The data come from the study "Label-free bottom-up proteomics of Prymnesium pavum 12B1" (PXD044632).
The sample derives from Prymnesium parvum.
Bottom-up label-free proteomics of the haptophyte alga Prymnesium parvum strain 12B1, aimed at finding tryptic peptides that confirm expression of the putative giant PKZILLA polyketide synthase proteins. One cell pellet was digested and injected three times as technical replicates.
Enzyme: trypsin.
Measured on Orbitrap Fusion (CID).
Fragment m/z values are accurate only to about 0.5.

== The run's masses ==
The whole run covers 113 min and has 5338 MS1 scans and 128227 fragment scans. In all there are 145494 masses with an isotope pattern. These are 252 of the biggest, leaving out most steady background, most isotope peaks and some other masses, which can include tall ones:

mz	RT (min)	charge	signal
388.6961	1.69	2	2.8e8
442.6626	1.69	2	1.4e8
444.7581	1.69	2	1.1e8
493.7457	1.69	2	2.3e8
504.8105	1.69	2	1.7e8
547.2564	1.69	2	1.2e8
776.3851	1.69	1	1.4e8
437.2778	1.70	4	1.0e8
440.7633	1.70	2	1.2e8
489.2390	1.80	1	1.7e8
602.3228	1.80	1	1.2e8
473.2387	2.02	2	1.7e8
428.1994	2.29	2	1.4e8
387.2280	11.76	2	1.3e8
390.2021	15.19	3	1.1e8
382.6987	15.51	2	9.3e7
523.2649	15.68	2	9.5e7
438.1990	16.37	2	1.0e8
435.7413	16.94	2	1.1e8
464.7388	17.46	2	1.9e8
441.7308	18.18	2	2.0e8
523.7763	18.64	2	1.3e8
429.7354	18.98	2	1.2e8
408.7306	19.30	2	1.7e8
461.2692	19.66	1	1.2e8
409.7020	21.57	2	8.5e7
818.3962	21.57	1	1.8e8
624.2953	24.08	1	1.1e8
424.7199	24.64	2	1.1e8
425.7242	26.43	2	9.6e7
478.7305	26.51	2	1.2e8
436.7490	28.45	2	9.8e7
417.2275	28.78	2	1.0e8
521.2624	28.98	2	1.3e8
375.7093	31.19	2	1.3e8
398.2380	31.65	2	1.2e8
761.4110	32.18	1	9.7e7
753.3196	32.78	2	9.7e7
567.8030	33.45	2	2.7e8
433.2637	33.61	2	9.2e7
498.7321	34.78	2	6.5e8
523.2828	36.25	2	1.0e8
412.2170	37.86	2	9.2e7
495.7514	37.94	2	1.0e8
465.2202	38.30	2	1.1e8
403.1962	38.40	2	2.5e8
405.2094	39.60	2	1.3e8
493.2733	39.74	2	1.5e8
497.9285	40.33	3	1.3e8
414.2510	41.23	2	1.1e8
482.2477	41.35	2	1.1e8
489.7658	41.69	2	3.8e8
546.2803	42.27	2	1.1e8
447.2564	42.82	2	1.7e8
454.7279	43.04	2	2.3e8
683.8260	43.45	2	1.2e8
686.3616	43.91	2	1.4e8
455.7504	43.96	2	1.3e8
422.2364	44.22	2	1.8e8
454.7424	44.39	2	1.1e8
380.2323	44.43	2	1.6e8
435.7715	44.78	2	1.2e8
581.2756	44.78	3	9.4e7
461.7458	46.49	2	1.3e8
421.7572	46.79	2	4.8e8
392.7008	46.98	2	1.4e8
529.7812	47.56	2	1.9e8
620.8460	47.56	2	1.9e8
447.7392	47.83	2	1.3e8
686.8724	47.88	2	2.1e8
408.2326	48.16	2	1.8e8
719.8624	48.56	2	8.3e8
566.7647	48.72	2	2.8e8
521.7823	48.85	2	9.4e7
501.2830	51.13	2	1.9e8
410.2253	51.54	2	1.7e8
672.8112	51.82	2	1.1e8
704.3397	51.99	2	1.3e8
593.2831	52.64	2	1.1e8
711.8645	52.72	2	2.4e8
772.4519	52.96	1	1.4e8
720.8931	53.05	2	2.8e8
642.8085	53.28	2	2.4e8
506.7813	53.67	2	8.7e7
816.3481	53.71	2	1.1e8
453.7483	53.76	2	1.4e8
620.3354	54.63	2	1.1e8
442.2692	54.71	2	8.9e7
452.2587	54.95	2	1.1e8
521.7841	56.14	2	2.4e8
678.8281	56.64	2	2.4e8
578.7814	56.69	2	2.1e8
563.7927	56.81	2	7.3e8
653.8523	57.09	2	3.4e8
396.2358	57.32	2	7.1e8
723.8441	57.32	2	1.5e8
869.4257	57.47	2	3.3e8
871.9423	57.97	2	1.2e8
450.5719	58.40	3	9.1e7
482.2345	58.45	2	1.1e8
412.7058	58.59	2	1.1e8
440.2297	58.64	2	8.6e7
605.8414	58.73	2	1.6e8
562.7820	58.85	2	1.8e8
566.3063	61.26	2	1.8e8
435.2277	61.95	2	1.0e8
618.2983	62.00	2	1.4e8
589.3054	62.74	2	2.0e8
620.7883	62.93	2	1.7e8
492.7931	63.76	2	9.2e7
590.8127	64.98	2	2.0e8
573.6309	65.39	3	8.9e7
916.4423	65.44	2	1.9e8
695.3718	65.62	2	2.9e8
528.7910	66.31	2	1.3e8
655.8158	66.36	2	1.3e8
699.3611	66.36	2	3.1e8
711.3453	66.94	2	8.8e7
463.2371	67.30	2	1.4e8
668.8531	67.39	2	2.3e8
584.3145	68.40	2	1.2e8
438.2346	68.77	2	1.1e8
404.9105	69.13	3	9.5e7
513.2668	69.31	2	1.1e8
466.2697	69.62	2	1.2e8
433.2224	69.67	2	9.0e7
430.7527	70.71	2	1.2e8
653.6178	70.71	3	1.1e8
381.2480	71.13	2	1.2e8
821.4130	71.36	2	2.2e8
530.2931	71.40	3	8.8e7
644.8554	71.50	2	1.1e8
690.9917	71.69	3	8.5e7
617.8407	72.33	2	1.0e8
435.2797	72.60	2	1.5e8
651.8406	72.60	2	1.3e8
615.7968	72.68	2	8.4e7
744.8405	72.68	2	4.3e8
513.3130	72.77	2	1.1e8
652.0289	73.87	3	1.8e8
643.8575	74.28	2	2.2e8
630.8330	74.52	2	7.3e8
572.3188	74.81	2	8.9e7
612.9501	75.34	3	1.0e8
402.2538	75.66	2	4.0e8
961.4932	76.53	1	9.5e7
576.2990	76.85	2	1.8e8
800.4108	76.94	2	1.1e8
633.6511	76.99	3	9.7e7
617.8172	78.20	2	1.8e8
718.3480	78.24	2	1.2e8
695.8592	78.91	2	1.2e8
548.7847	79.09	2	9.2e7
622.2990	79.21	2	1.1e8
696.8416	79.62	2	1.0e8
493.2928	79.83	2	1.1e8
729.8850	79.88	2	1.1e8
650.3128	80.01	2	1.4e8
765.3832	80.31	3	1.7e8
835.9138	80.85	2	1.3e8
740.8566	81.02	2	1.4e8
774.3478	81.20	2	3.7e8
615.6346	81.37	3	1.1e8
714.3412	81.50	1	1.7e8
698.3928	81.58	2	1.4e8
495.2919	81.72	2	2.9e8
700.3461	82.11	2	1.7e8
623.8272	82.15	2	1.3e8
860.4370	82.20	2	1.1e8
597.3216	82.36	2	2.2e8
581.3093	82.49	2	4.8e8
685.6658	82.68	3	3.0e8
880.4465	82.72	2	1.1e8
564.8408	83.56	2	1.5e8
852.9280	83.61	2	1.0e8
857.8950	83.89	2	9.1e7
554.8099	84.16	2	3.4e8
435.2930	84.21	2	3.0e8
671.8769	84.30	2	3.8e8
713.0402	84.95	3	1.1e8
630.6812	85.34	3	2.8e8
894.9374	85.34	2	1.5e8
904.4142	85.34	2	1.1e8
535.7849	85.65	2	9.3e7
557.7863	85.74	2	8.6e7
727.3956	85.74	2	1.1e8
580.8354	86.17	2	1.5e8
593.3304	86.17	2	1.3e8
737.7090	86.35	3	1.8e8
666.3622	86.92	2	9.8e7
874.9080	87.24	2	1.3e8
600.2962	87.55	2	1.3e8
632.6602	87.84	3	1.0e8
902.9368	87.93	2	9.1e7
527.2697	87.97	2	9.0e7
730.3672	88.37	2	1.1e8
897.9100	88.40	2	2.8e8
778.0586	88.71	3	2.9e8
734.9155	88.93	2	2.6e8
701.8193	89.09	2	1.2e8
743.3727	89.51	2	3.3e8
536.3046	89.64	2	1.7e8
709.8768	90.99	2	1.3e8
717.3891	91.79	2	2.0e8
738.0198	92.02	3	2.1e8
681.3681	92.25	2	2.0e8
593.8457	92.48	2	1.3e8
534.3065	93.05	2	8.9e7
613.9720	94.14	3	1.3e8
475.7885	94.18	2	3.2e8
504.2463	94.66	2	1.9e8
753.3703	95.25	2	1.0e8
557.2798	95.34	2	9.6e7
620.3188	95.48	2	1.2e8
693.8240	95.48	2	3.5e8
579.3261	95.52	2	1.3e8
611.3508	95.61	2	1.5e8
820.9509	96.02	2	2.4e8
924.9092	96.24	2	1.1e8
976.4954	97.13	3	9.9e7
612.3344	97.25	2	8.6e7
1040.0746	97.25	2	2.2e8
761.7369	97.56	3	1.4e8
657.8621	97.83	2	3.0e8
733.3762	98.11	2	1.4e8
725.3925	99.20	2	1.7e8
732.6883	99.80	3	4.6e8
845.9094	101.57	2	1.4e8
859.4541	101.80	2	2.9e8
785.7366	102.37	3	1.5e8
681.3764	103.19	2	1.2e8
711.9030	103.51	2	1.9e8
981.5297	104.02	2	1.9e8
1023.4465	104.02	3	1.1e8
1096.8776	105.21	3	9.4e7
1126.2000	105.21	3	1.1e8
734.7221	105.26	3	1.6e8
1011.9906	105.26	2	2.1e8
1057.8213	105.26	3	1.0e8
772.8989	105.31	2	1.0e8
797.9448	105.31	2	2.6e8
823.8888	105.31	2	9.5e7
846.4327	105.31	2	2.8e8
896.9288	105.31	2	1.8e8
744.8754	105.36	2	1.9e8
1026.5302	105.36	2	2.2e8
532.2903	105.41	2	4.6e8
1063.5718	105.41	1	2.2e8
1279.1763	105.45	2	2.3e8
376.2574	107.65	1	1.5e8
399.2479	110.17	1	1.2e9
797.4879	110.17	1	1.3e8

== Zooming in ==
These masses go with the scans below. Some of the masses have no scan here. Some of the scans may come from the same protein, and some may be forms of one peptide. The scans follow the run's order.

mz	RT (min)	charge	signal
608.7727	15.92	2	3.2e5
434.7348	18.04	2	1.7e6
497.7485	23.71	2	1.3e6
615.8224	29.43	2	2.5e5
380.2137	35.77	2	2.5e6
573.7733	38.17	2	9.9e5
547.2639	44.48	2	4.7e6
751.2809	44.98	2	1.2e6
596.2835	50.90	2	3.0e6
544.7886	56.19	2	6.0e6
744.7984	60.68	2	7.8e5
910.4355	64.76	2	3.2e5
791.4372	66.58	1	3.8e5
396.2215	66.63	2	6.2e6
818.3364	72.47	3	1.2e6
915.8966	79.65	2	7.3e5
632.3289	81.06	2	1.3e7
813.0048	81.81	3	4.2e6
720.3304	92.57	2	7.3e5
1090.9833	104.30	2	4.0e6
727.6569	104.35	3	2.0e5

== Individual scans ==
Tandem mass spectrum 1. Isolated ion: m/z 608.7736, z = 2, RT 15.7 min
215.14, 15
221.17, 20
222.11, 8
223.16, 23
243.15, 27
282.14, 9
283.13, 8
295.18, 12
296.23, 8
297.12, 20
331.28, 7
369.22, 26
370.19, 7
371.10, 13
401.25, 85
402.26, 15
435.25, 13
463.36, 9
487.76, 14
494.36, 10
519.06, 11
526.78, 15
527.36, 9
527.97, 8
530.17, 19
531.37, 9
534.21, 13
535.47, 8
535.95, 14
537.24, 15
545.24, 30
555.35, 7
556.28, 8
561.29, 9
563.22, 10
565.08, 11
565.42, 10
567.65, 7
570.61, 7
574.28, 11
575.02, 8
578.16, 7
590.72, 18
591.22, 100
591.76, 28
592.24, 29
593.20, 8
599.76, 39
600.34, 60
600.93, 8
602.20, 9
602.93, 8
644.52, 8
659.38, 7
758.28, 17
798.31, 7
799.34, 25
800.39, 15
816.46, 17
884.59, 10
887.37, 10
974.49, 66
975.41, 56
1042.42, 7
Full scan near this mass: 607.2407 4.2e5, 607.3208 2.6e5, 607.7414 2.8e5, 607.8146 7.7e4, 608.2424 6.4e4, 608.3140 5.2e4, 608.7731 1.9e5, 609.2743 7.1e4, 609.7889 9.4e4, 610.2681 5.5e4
Sequence: LESENNEPER, 0.99
Peak identities: 401.25: y3+; 974.49: y8+; 599.76: parent-H2O++; 243.15: b2+; 799.34: b7-NH3+; 530.17: y4+; 758.28: y6+; 816.46: b7+; 402.26: y3+ iso1; 215.14: a2+; 800.39: b7-NH3+ iso1; 487.76: y8++; 887.37: y7+; 556.28: b5-NH3+; 644.52: y5+; 659.38: a6+; 798.31: b7-H2O+; 1042.42: b9+; 555.35: b5-H2O+

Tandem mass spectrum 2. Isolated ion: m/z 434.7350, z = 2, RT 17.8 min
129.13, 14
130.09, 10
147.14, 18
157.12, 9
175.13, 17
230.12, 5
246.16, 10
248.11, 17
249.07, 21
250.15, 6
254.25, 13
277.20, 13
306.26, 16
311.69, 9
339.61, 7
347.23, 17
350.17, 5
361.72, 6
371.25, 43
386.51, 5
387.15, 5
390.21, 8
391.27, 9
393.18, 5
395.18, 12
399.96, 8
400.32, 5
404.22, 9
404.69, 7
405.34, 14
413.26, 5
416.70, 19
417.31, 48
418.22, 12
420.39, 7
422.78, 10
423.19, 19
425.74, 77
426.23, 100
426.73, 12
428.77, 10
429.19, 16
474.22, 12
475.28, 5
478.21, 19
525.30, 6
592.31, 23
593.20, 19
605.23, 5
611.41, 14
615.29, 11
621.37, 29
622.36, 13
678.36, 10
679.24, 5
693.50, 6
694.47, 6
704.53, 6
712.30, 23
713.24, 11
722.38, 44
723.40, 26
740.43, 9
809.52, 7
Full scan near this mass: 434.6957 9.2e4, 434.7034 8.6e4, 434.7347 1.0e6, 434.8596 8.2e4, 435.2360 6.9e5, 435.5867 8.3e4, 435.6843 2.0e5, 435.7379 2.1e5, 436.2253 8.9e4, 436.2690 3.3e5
Sequence: RPGYFTK, 0.99
Peak identities: 426.23: parent-H2O++; 722.38: b6+; 621.37: b5+; 723.40: b6+ iso1; 712.30: y6+; 147.14: y1+; 248.11: y2+; 129.13: a1+ or y1-H2O+; 622.36: b5+ iso1; 254.25: b2+; 474.22: b4+; 395.18: y3+; 713.24: y6+ iso1; 615.29: y5+; 704.53: b6-H2O+; 230.12: y2-H2O+

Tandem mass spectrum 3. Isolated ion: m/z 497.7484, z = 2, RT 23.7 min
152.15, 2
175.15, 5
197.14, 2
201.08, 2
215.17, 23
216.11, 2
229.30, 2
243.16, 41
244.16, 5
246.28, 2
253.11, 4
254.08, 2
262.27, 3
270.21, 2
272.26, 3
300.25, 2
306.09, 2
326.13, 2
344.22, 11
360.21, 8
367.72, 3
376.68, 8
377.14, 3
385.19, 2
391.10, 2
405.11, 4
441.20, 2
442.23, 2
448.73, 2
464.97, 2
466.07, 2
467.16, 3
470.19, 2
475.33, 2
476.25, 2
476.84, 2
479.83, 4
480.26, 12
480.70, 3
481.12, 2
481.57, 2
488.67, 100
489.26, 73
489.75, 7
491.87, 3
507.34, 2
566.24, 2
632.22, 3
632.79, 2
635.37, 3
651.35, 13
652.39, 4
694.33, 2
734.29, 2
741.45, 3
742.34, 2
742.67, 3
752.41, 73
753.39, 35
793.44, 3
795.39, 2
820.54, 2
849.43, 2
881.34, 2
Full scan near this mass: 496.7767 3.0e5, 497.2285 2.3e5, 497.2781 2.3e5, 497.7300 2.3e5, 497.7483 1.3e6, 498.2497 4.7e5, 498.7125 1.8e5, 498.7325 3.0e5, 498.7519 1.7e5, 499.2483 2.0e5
Sequence: LETYQNAR, 0.99
Peak identities: 488.67: parent-H2O++; 752.41: y6+; 243.16: b2+; 753.39: y6+ iso1; 215.17: a2+; 651.35: y5+; 344.22: b3+; 376.68: y6++; 360.21: y3+; 175.15: y1+; 652.39: y5+ iso1; 635.37: b5+; 734.29: y6-H2O+; 246.28: y2+

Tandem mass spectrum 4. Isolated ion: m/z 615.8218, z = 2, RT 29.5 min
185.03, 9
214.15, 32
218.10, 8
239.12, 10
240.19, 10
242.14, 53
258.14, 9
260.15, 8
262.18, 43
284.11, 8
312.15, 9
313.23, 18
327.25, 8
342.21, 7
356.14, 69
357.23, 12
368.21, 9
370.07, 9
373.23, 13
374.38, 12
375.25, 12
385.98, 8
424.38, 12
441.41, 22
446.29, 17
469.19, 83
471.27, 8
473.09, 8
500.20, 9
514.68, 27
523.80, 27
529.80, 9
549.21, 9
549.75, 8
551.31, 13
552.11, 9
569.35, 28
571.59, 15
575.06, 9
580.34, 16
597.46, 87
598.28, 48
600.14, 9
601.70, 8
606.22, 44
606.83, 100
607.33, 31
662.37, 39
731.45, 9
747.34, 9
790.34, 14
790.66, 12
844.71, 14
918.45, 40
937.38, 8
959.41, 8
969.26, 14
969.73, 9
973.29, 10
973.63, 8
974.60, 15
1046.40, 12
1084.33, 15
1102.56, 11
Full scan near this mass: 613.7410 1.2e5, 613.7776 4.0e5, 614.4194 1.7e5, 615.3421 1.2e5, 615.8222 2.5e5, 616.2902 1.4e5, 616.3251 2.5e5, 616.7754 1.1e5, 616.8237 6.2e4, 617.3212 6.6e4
Sequence: ALQQQSEAISR, 0.99
Peak identities: 606.83: parent-H2O++; 262.18: y2+; 918.45: y8+; 662.37: y6+; 569.35: b5+; 523.80: y9++; 441.41: b4+; 313.23: b3+; 446.29: y4+; 580.34: y10++; 790.34: y7+; 551.31: b5-H2O+; 1046.40: y9+; 375.25: y3+; 185.03: b2+

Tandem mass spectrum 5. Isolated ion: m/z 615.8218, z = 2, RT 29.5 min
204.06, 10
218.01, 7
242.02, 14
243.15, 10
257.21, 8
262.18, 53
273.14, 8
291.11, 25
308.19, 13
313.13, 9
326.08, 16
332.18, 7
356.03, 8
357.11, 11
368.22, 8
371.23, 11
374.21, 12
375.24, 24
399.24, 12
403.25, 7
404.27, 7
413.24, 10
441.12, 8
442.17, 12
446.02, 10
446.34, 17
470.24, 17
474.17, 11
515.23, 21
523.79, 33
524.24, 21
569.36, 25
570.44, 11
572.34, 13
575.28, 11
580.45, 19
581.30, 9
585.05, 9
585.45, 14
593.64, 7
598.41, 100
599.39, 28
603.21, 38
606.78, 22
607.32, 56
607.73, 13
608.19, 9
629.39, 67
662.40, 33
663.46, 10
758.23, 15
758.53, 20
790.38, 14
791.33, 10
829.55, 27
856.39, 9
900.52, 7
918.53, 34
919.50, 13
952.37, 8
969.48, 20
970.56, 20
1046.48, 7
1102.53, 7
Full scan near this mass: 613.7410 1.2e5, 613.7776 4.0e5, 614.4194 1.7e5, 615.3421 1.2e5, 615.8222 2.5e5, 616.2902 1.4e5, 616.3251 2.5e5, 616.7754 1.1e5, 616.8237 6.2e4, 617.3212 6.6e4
The same precursor as scan 4 and at about the same time. Shared peaks include scan 4's y3+, y4+, y6+, y7+, y8+, y9+, y9++ and y10++.
Sequence: ALQQQSEAISR, 0.99
Peak identities: 262.18: y2+; 918.53: y8+; 523.79: y9++; 662.40: y6+; 569.36: b5+; 375.24: y3+; 606.78: parent-H2O++; 969.48: b9+; 580.45: y10++; 446.34: y4+; 790.38: y7+; 919.50: y8+ iso1; 575.28: y5+; 570.44: b5+ iso1; 413.24: a4+; 663.46: y6+ iso1; 856.39: b8+; 313.13: b3+; 900.52: y8-H2O+; 1046.48: y9+

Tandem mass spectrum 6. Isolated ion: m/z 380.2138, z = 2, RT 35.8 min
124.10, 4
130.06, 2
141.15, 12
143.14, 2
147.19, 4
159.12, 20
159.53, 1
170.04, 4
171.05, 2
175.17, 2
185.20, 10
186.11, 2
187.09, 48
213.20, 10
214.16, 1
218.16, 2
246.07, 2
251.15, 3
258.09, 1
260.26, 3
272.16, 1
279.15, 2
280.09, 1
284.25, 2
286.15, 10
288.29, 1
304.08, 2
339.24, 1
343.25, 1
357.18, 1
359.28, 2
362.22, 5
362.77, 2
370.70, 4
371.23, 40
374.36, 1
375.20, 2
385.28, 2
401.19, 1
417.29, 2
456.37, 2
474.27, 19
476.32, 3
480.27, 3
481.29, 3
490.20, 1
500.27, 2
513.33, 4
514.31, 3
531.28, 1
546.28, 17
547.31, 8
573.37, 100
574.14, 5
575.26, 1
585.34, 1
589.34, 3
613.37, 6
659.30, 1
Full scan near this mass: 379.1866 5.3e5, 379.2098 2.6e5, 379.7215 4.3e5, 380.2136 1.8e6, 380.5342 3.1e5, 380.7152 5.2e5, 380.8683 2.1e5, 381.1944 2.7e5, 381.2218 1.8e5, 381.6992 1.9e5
Sequence: GEVDVLK, 0.75
Peak identities: 573.37: y5+; 187.09: b2+; 371.23: parent-H2O++; 159.12: a2+; 474.27: y4+; 286.15: b3+; 613.37: b6+; 147.19: y1+; 260.26: y2+; 500.27: b5+; 359.28: y3+

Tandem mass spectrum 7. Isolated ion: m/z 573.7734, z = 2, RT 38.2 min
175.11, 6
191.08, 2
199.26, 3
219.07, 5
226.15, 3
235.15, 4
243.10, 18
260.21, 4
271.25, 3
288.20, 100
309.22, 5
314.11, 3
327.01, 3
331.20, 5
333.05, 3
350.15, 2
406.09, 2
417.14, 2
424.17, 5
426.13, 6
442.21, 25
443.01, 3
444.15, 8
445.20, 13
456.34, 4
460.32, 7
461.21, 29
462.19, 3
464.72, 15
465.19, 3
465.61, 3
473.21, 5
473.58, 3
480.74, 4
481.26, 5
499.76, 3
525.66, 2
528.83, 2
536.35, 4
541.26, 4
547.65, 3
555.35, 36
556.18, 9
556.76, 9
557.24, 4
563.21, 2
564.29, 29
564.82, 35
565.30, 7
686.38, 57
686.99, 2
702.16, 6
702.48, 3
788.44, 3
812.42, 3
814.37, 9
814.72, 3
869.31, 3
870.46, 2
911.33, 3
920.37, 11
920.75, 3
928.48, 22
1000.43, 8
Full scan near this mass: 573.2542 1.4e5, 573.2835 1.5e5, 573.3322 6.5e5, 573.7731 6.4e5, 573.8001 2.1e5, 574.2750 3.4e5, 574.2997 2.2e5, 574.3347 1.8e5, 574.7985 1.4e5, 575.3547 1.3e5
Sequence: SMNQPEEALK, 0.99
Peak identities: 686.38: y6+; 564.82: parent-H2O++; 461.21: b4+; 442.21: y4-H2O+; 928.48: y8+; 243.10: y2-NH3+; 464.72: y8++; 814.37: y7+; 1000.43: b9+; 444.15: b4-NH3+; 460.32: y4+; 331.20: y3+; 219.07: b2+; 260.21: y2+; 541.26: b5-NH3+; 333.05: b3+; 443.01: y4-H2O+ iso1; 462.19: b4+ iso1; 869.31: b8-H2O+; 191.08: a2+

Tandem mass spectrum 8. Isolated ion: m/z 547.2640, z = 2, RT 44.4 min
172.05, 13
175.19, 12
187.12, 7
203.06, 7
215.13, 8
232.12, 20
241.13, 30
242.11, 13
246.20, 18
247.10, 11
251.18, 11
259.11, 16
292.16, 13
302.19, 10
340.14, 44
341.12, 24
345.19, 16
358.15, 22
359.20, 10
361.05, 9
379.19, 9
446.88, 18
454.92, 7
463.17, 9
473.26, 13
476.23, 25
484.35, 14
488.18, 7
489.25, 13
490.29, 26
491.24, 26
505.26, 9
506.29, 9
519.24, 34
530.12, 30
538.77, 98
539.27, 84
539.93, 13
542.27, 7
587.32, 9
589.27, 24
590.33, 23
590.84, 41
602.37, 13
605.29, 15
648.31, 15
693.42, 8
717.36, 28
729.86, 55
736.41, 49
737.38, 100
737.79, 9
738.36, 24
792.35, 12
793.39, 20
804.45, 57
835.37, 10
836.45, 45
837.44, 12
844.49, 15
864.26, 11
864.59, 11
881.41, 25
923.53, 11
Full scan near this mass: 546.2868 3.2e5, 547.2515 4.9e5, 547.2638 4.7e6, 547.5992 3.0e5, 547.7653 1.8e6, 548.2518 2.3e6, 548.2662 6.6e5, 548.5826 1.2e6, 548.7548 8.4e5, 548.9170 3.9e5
Sequence: NGSVFVEDAR, 0.99
Peak identities: 736.41: y6+; 340.14: b4-H2O+; 241.13: b3-H2O+; 490.29: y4+; 589.27: y5+; 358.15: b4+; 246.20: y2+; 259.11: b3+; 172.05: b2+; 175.19: y1+; 835.37: y7+; 587.32: b6-NH3+; 361.05: y3+; 505.26: b5+; 488.18: b5-NH3+

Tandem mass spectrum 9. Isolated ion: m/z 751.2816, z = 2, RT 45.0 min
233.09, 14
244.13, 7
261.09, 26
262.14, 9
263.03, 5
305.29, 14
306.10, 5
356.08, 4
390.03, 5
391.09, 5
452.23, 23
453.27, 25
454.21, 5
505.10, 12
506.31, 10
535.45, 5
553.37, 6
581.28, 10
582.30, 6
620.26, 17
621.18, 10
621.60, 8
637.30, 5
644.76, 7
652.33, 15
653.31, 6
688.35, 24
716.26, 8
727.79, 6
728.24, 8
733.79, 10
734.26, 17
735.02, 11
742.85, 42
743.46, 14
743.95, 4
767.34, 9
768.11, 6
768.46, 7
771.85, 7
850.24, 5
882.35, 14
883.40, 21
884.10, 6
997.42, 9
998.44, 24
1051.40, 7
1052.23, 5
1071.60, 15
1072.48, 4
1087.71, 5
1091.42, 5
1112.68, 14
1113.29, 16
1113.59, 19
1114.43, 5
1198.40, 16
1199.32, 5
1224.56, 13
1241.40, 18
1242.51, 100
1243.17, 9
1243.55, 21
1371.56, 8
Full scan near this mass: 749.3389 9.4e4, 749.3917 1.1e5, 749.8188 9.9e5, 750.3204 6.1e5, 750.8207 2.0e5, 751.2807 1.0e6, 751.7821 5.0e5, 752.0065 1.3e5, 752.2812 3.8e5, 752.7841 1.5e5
Sequence: MEEDDDDAEFGTK, 0.99
Peak identities: 261.09: b2+; 452.23: y4+; 1241.40: y11+; 620.26: b5+; 652.33: y6+; 233.09: a2+; 305.29: y3+; 882.35: y8+; 505.10: b4+; 581.28: y5+; 997.42: y9+; 767.34: y7+; 653.31: y6+ iso1; 390.03: b3+; 850.24: b7+

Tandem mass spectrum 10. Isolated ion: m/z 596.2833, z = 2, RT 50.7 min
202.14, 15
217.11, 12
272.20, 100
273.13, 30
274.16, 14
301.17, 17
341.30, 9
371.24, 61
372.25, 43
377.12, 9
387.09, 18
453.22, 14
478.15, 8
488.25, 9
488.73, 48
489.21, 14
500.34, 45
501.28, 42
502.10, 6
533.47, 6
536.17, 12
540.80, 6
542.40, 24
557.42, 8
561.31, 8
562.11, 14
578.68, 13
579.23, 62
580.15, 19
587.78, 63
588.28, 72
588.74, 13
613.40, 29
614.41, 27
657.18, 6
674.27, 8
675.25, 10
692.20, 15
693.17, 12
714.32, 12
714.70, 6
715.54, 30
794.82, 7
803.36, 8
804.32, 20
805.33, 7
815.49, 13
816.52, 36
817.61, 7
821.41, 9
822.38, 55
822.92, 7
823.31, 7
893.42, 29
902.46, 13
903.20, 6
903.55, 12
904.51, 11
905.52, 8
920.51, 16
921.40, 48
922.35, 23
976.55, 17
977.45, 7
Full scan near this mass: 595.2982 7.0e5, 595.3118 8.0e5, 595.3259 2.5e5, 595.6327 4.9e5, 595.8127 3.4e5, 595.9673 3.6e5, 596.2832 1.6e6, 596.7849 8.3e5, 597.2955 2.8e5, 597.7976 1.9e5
Sequence: TDC(+57.02)TTLEVPR, 0.99
Peak identities: 272.20: y2+; 579.23: b5+; 371.24: y3+; 488.73: y8++; 500.34: y4+; 613.40: y5+; 580.15: b5+ iso1; 920.51: b8+; 692.20: b6+; 902.46: b8-H2O+; 815.49: y7+; 217.11: b2+; 714.32: y6+; 377.12: b3+; 821.41: b7+; 561.31: b5-H2O+; 478.15: b4+; 803.36: b7-H2O+; 674.27: b6-H2O+

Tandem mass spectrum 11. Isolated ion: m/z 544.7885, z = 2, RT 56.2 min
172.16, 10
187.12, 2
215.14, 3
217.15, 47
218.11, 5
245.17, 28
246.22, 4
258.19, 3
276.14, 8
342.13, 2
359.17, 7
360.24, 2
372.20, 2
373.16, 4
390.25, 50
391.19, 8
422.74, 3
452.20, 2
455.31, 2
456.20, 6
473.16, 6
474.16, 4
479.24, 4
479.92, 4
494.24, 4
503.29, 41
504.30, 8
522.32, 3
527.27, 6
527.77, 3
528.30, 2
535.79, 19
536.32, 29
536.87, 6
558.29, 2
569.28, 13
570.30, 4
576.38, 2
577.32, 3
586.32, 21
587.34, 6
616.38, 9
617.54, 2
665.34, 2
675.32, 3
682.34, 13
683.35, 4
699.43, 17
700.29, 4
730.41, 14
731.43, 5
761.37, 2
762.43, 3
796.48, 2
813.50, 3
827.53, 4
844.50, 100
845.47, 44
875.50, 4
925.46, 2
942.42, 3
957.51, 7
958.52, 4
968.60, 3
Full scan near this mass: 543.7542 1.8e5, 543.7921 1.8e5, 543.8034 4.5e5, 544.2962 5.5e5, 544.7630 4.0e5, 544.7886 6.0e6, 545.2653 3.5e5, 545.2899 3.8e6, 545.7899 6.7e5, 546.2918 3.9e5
Sequence: MINNLINEK, 0.99
Peak identities: 844.50: y7+; 390.25: y3+; 217.15: a2+; 845.47: y7+ iso1; 503.29: y4+; 245.17: b2+; 586.32: b5+; 535.79: parent-H2O++; 699.43: b6+; 730.41: y6+; 569.28: b5-NH3+; 682.34: b6-NH3+; 616.38: y5+; 504.30: y4+ iso1; 276.14: y2+; 391.19: y3+ iso1; 359.17: b3+; 957.51: y8+; 587.34: b5+ iso1; 456.20: b4-NH3+; 473.16: b4+; 731.43: y6+ iso1; 958.52: y8+ iso1; 700.29: b6+ iso1; 570.30: b5-NH3+ iso1; 683.35: b6-NH3+ iso1; 479.24: y8++; 373.16: y3-NH3+; 827.53: y7-NH3+; 813.50: b7+; 258.19: y2-H2O+; 422.74: y7++; 942.42: b8+; 796.48: b7-NH3+; 558.29: a5+; 617.54: y5+ iso1; 342.13: b3-NH3+; 455.31: b4-H2O+; 360.24: b3+ iso1; 372.20: y3-H2O+; 925.46: b8-NH3+

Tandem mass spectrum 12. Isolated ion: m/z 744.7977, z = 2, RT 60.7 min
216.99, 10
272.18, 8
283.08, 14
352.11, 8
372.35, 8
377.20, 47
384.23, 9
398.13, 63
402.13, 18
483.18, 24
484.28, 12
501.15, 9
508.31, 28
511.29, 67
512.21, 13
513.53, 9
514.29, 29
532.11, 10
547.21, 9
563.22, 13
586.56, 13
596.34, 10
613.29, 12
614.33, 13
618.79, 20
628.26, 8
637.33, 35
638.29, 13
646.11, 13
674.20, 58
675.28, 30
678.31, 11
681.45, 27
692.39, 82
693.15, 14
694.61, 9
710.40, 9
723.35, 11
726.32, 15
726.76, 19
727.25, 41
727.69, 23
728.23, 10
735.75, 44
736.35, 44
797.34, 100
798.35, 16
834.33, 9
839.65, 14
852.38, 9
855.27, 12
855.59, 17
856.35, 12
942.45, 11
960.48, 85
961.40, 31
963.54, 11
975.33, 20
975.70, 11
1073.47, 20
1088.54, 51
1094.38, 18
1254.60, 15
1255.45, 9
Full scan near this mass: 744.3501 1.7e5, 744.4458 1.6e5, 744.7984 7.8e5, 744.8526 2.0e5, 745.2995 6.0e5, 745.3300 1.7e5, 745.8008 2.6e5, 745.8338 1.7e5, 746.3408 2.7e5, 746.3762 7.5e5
Sequence: not identified

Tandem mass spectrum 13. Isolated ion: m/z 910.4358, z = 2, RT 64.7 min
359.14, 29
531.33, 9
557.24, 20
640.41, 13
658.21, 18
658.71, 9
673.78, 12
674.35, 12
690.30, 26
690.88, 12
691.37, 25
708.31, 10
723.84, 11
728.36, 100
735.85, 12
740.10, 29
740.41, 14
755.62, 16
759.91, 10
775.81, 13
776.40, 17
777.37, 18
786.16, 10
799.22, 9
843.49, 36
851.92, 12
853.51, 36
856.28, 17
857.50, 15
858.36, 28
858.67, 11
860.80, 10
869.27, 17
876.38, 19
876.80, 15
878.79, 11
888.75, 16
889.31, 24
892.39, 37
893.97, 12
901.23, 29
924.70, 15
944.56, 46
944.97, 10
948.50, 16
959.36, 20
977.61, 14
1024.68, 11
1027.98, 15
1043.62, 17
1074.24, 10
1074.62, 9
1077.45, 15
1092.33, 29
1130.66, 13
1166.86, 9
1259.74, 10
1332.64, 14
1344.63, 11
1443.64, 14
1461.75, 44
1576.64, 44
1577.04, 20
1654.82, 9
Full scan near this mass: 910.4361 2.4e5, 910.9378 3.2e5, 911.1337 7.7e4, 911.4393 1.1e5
Sequence: LDQMSDSVTGQTVVDPK, 0.99
Peak identities: 944.56: y9+; 1576.64: b15+; 1461.75: b14+; 843.49: y8+; 359.14: y3+; 858.36: b8-H2O+; 690.30: b6+; 959.36: b9-H2O+; 557.24: b5-H2O+ or y5+; 876.38: b8+; 777.37: b7+; 1043.62: y10+; 1443.64: b14-H2O+; 1332.64: y13+; 640.41: y6-H2O+; 1130.66: y11+; 1344.63: b13-H2O+

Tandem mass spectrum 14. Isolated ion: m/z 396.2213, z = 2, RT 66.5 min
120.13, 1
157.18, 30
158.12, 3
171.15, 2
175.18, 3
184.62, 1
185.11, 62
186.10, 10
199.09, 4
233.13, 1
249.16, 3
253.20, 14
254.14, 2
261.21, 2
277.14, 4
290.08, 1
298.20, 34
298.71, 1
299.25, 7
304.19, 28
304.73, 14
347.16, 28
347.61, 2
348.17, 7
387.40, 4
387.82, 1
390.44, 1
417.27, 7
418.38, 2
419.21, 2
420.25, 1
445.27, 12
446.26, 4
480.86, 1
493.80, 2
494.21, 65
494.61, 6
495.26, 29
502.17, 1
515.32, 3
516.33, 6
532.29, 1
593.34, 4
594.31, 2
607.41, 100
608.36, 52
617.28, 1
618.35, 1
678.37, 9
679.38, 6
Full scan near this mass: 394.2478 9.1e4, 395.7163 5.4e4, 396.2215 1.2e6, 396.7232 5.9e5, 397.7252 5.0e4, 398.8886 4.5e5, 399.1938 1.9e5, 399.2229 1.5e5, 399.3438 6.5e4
Sequence: LAIFGDR, 0.99
Peak identities: 607.41: y5+; 494.21: y4+; 185.11: b2+; 608.36: y5+ iso1; 298.20: b3+; 157.18: a2+ or y1-H2O+; 304.19: y5++; 347.16: y3+; 445.27: b4+; 678.37: y6+; 417.27: a4+; 387.40: parent-H2O++; 446.26: b4+ iso1; 175.18: y1+

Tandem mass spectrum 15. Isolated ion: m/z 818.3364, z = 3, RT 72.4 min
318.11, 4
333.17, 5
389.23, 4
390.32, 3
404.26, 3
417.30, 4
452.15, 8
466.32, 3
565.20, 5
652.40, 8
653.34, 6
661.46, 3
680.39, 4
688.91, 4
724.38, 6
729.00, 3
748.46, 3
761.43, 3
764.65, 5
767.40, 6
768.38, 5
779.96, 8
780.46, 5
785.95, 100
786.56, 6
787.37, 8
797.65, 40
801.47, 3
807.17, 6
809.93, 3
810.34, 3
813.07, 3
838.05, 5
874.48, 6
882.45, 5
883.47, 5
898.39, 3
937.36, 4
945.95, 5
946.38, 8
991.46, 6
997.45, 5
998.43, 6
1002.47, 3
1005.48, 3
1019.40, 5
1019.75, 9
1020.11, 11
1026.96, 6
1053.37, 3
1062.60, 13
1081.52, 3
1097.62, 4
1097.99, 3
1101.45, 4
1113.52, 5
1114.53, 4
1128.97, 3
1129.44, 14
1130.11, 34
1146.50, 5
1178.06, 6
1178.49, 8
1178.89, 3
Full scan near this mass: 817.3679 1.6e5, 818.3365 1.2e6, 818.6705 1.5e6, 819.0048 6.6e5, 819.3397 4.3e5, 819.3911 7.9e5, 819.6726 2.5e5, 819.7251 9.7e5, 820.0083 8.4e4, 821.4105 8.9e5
Relative to scan 9, the neutral mass is about 951.44 Da heavier. Recurring here: that scan's y4+, y6+, y7+, y8+ and y9+.
Sequence: VPGYFTDRM(+15.99)EEDDDDAEFGTK, 0.90
Peak identities: 1129.44: y19++; 452.15: y4+; 652.40: y6+; 767.40: y7+; 997.45: y9+; 780.46: b7+; 882.45: y8+; 417.30: b4+

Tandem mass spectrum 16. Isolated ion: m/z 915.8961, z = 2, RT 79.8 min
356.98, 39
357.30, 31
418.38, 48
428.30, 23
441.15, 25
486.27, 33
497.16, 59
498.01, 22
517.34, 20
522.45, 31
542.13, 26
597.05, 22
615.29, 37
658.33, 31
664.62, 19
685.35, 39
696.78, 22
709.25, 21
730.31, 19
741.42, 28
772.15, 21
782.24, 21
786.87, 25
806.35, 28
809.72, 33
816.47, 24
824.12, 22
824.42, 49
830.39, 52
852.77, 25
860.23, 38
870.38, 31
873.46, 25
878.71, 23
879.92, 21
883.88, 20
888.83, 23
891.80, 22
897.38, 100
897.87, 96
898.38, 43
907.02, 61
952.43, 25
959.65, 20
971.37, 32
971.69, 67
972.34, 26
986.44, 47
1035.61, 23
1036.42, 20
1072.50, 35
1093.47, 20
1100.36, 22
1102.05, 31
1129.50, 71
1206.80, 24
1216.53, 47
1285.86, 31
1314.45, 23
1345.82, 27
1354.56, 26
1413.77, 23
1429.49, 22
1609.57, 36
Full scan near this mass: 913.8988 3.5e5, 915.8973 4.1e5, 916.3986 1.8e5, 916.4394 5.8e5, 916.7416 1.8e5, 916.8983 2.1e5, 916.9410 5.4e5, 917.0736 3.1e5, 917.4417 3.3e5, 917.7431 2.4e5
Sequence: QVEEESGTFC(+57.02)FVEGGR, 0.99
Peak identities: 1129.50: y10+; 971.69: y8+; 907.02: parent-H2O++; 824.42: y7+; 418.38: y4+; 1216.53: y11+; 685.35: b6-NH3+; 356.98: b3+; 860.23: b8+; 615.29: b5+; 1072.50: y9+; 486.27: b4+; 806.35: y7-H2O+; 741.42: b7-H2O+; 1345.82: y12+; 1413.77: b12+; 1314.45: b11+; 517.34: y5+

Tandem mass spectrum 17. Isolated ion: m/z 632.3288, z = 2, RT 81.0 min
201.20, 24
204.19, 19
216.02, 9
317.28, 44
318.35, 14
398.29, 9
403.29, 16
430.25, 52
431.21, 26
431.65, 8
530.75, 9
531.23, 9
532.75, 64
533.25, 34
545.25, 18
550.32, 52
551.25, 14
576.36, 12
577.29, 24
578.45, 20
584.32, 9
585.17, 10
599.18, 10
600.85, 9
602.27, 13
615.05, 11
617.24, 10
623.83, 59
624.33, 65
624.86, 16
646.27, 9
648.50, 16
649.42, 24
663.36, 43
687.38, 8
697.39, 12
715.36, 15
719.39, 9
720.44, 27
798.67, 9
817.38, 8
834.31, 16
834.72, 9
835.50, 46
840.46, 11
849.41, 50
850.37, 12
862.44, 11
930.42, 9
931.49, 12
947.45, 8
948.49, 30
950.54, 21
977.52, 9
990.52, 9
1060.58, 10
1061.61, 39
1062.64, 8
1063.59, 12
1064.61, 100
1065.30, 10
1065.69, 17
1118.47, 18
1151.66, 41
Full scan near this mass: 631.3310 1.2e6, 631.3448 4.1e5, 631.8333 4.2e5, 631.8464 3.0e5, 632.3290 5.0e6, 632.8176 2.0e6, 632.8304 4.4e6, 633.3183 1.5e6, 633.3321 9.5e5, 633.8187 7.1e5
Sequence: ISNDDAAFILGK, 0.99
Peak identities: 532.75: y10++; 430.25: b4+; 317.28: y3+; 577.29: y5+; 201.20: b2+; 204.19: y2+; 545.25: b5+; 648.50: y6+; 931.49: y9-H2O+; 1063.59: y10+; 1060.58: b10+; 930.42: b9-NH3+; 719.39: y7+; 687.38: b7+; 947.45: b9+; 817.38: b8-NH3+

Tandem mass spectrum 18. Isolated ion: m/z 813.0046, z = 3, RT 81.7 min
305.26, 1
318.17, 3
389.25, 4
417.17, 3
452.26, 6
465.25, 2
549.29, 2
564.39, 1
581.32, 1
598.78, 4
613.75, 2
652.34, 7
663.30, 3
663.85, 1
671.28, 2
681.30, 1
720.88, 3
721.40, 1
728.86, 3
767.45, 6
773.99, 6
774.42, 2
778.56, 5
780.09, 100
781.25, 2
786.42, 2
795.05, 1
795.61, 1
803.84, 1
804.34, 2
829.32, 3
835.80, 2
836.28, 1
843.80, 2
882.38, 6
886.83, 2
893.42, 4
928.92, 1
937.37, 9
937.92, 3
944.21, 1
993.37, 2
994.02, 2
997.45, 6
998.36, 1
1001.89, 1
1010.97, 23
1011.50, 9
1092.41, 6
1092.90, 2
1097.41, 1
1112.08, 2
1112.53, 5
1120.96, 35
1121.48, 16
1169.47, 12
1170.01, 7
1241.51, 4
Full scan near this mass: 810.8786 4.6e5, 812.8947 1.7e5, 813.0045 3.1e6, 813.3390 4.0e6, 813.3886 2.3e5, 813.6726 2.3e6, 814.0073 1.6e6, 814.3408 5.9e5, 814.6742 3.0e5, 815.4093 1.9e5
Compared with scan 15, this peptide measures about 16.00 Da lighter. Recurring here: scan 15's b4+, y4+, y6+, y7+, y8+ and y9+. Shifted by that mass, divided by the ion's charge: that scan's y19++ to 1120.96.
Sequence: VPGYFTDRMEEDDDDAEFGTK, 0.99
Peak identities: 780.09: y20+++; 1120.96: y19++; 1010.97: y17++; 1169.47: y20++; 937.37: y16++; 652.34: y6+; 1092.41: y18++; 767.45: y7+; 882.38: y8+; 997.45: y9+; 452.26: y4+; 778.56: b13++; 1112.53: y10+; 389.25: a4+; 1241.51: y11+; 893.42: b15++; 598.78: b10++; 720.88: b12++; 663.30: b11++; 417.17: b4+; 829.32: y14++; 993.37: b17++; 886.83: y15++; 835.80: b14++; 998.36: y9+ iso1

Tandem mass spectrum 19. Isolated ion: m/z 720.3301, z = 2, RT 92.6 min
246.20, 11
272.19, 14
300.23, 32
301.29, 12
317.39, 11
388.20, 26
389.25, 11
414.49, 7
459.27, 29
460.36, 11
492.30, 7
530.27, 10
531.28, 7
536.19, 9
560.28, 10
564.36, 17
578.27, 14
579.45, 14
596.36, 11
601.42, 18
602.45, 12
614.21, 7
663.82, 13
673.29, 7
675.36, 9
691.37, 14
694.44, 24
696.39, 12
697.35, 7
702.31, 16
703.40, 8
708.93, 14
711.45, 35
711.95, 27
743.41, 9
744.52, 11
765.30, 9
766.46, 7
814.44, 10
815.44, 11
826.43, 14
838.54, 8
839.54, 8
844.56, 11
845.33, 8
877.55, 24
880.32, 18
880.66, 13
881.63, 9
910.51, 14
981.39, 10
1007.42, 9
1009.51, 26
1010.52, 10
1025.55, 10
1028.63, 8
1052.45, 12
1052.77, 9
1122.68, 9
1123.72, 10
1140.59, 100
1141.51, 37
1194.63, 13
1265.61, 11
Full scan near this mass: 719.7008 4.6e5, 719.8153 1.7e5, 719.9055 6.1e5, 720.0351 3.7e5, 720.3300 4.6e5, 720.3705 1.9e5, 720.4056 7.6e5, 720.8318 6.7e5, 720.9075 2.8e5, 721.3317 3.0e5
Sequence: IWMEDADSFVAR, 0.99
Peak identities: 1140.59: y10+; 1141.51: y10+ iso1; 711.45: parent-H2O++; 300.23: b2+; 1009.51: y9+; 694.44: y6+; 579.45: y5+; 272.19: a2+; 1194.63: b10+; 663.82: y11++; 246.20: y2+; 1265.61: b11+; 1010.52: y9+ iso1; 560.28: b4+; 675.36: b5+; 492.30: y4+

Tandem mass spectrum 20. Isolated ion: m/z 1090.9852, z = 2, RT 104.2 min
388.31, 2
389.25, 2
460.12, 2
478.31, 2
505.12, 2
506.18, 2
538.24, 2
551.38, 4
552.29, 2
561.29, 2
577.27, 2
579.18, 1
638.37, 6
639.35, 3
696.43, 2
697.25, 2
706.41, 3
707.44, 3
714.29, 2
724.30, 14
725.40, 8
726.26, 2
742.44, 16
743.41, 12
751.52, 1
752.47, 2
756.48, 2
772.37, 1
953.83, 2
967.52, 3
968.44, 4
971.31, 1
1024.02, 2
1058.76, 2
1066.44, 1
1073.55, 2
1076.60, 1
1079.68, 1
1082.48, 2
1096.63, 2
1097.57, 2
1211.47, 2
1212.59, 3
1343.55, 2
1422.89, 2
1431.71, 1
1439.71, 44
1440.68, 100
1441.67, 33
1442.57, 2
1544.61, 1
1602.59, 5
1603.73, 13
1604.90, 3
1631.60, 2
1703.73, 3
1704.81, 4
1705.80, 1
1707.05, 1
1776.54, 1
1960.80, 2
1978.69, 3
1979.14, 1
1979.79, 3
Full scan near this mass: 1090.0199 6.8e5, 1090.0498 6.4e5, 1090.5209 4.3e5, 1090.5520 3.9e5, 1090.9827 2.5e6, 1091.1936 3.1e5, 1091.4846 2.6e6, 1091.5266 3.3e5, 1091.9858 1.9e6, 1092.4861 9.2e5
Sequence: GFASDTYPMDESELSYALGK, 0.99
Peak identities: 1439.71: y13+; 742.44: b7+; 724.30: b7-H2O+; 725.40: b7-H2O+ iso1; 638.37: y6+; 551.38: y5+; 967.52: y9+; 639.35: y6+ iso1; 1703.73: y15+; 1960.80: b18-NH3+; 1096.63: y10+; 1211.47: y11+; 561.29: b6-H2O+; 388.31: y4+

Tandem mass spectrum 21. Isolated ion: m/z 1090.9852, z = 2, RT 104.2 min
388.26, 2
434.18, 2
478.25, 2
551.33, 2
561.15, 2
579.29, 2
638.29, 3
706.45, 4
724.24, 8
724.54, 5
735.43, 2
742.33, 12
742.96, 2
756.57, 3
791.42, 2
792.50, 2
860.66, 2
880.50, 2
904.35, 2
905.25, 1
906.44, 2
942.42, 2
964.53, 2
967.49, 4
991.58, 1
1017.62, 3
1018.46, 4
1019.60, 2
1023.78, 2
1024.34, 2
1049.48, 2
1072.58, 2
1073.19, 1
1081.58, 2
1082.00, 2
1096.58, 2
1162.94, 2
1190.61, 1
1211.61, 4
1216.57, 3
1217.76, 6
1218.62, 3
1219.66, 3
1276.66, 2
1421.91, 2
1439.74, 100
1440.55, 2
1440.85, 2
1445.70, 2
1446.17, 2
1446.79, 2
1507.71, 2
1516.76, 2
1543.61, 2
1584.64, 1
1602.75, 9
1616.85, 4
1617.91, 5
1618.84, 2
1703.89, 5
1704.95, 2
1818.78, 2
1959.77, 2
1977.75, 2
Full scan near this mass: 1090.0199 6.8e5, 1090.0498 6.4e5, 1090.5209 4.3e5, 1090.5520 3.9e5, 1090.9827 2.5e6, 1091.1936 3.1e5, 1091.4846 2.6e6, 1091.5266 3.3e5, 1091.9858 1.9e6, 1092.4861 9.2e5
Same precursor as scan 20 and at about the same time. Shared peaks include scan 20's b7+, y4+, y6+, y9+, y10+, y11+, y13+ and y15+.
Sequence: GFASDTYPMDESELSYALGK, 0.99
Peak identities: 1439.74: y13+; 742.33: b7+; 1602.75: y14+; 724.24: b7-H2O+; 1703.89: y15+; 1211.61: y11+; 967.49: y9+; 638.29: y6+; 1543.61: b14+; 880.50: y8+; 1096.58: y10+; 579.29: b6+; 1440.55: y13+ iso1; 388.26: y4+; 1704.95: y15+ iso1; 478.25: b5+

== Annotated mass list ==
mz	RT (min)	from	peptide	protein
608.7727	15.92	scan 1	LESENNEPER	PRP1 splicing factor N-terminal domain-containing protein (A0AB34K8T4)
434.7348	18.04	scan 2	RPGYFTK	K Homology domain-containing protein (A0AB34IT52)
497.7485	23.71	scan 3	LETYQNAR	PRP1 splicing factor N-terminal domain-containing protein (A0AB34K8T4)
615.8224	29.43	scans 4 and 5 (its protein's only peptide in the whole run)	ALQQQSEAISR	Structural maintenance of chromosomes protein (A0AB34K903) (rests on one peptide)
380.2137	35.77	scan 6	GEVDVLK (uncertain)	K Homology domain-containing protein (A0AB34IT52), if the peptide is right
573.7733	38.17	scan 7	SMNQPEEALK	PRP1 splicing factor N-terminal domain-containing protein (A0AB34K8T4)
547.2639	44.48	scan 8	NGSVFVEDAR	K Homology domain-containing protein (A0AB34IT52)
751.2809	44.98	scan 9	MEEDDDDAEFGTK	K Homology domain-containing protein (A0AB34IT52)
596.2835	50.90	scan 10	TDC(+57.02)TTLEVPR	K Homology domain-containing protein (A0AB34IT52)
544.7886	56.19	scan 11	MINNLINEK	K Homology domain-containing protein (A0AB34IT52)
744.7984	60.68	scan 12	unknown	-
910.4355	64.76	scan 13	LDQMSDSVTGQTVVDPK	PRP1 splicing factor N-terminal domain-containing protein (A0AB34K8T4)
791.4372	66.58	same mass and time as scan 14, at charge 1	LAIFGDR	K Homology domain-containing protein (A0AB34IT52)
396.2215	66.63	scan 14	LAIFGDR	K Homology domain-containing protein (A0AB34IT52)
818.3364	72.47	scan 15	VPGYFTDRM(+15.99)EEDDDDAEFGTK	K Homology domain-containing protein (A0AB34IT52)
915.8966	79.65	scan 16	QVEEESGTFC(+57.02)FVEGGR	K Homology domain-containing protein (A0AB34IT52)
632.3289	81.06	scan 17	ISNDDAAFILGK	K Homology domain-containing protein (A0AB34IT52)
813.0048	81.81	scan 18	VPGYFTDRMEEDDDDAEFGTK	K Homology domain-containing protein (A0AB34IT52)
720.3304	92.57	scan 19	IWMEDADSFVAR	PRP1 splicing factor N-terminal domain-containing protein (A0AB34K8T4)
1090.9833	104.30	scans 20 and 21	GFASDTYPMDESELSYALGK	K Homology domain-containing protein (A0AB34IT52)
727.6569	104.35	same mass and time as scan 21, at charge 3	GFASDTYPMDESELSYALGK	K Homology domain-containing protein (A0AB34IT52)

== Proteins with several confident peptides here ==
- Scans 1, 3, 7, 13 and 19: 5 peptides of PRP1 splicing factor N-terminal domain-containing protein (AB1Y20_001485, A0AB34K8T4). These scans cover residues 215-231, 403-410, 502-513, 611-620 and 647-656 of its 913 residues.
- Scans 2, 8, 9, 10, 11, 14, 15, 16, 17, 18, 20 and 21: 10 peptides of K Homology domain-containing protein (AB1Y20_008701, A0AB34IT52). These scans cover residues 35-46, 185-205, 279-288, 339-345, 363-369, 380-399, 446-455, 483-498 and 520-528 of its 641 residues. Scan 6 may belong here too.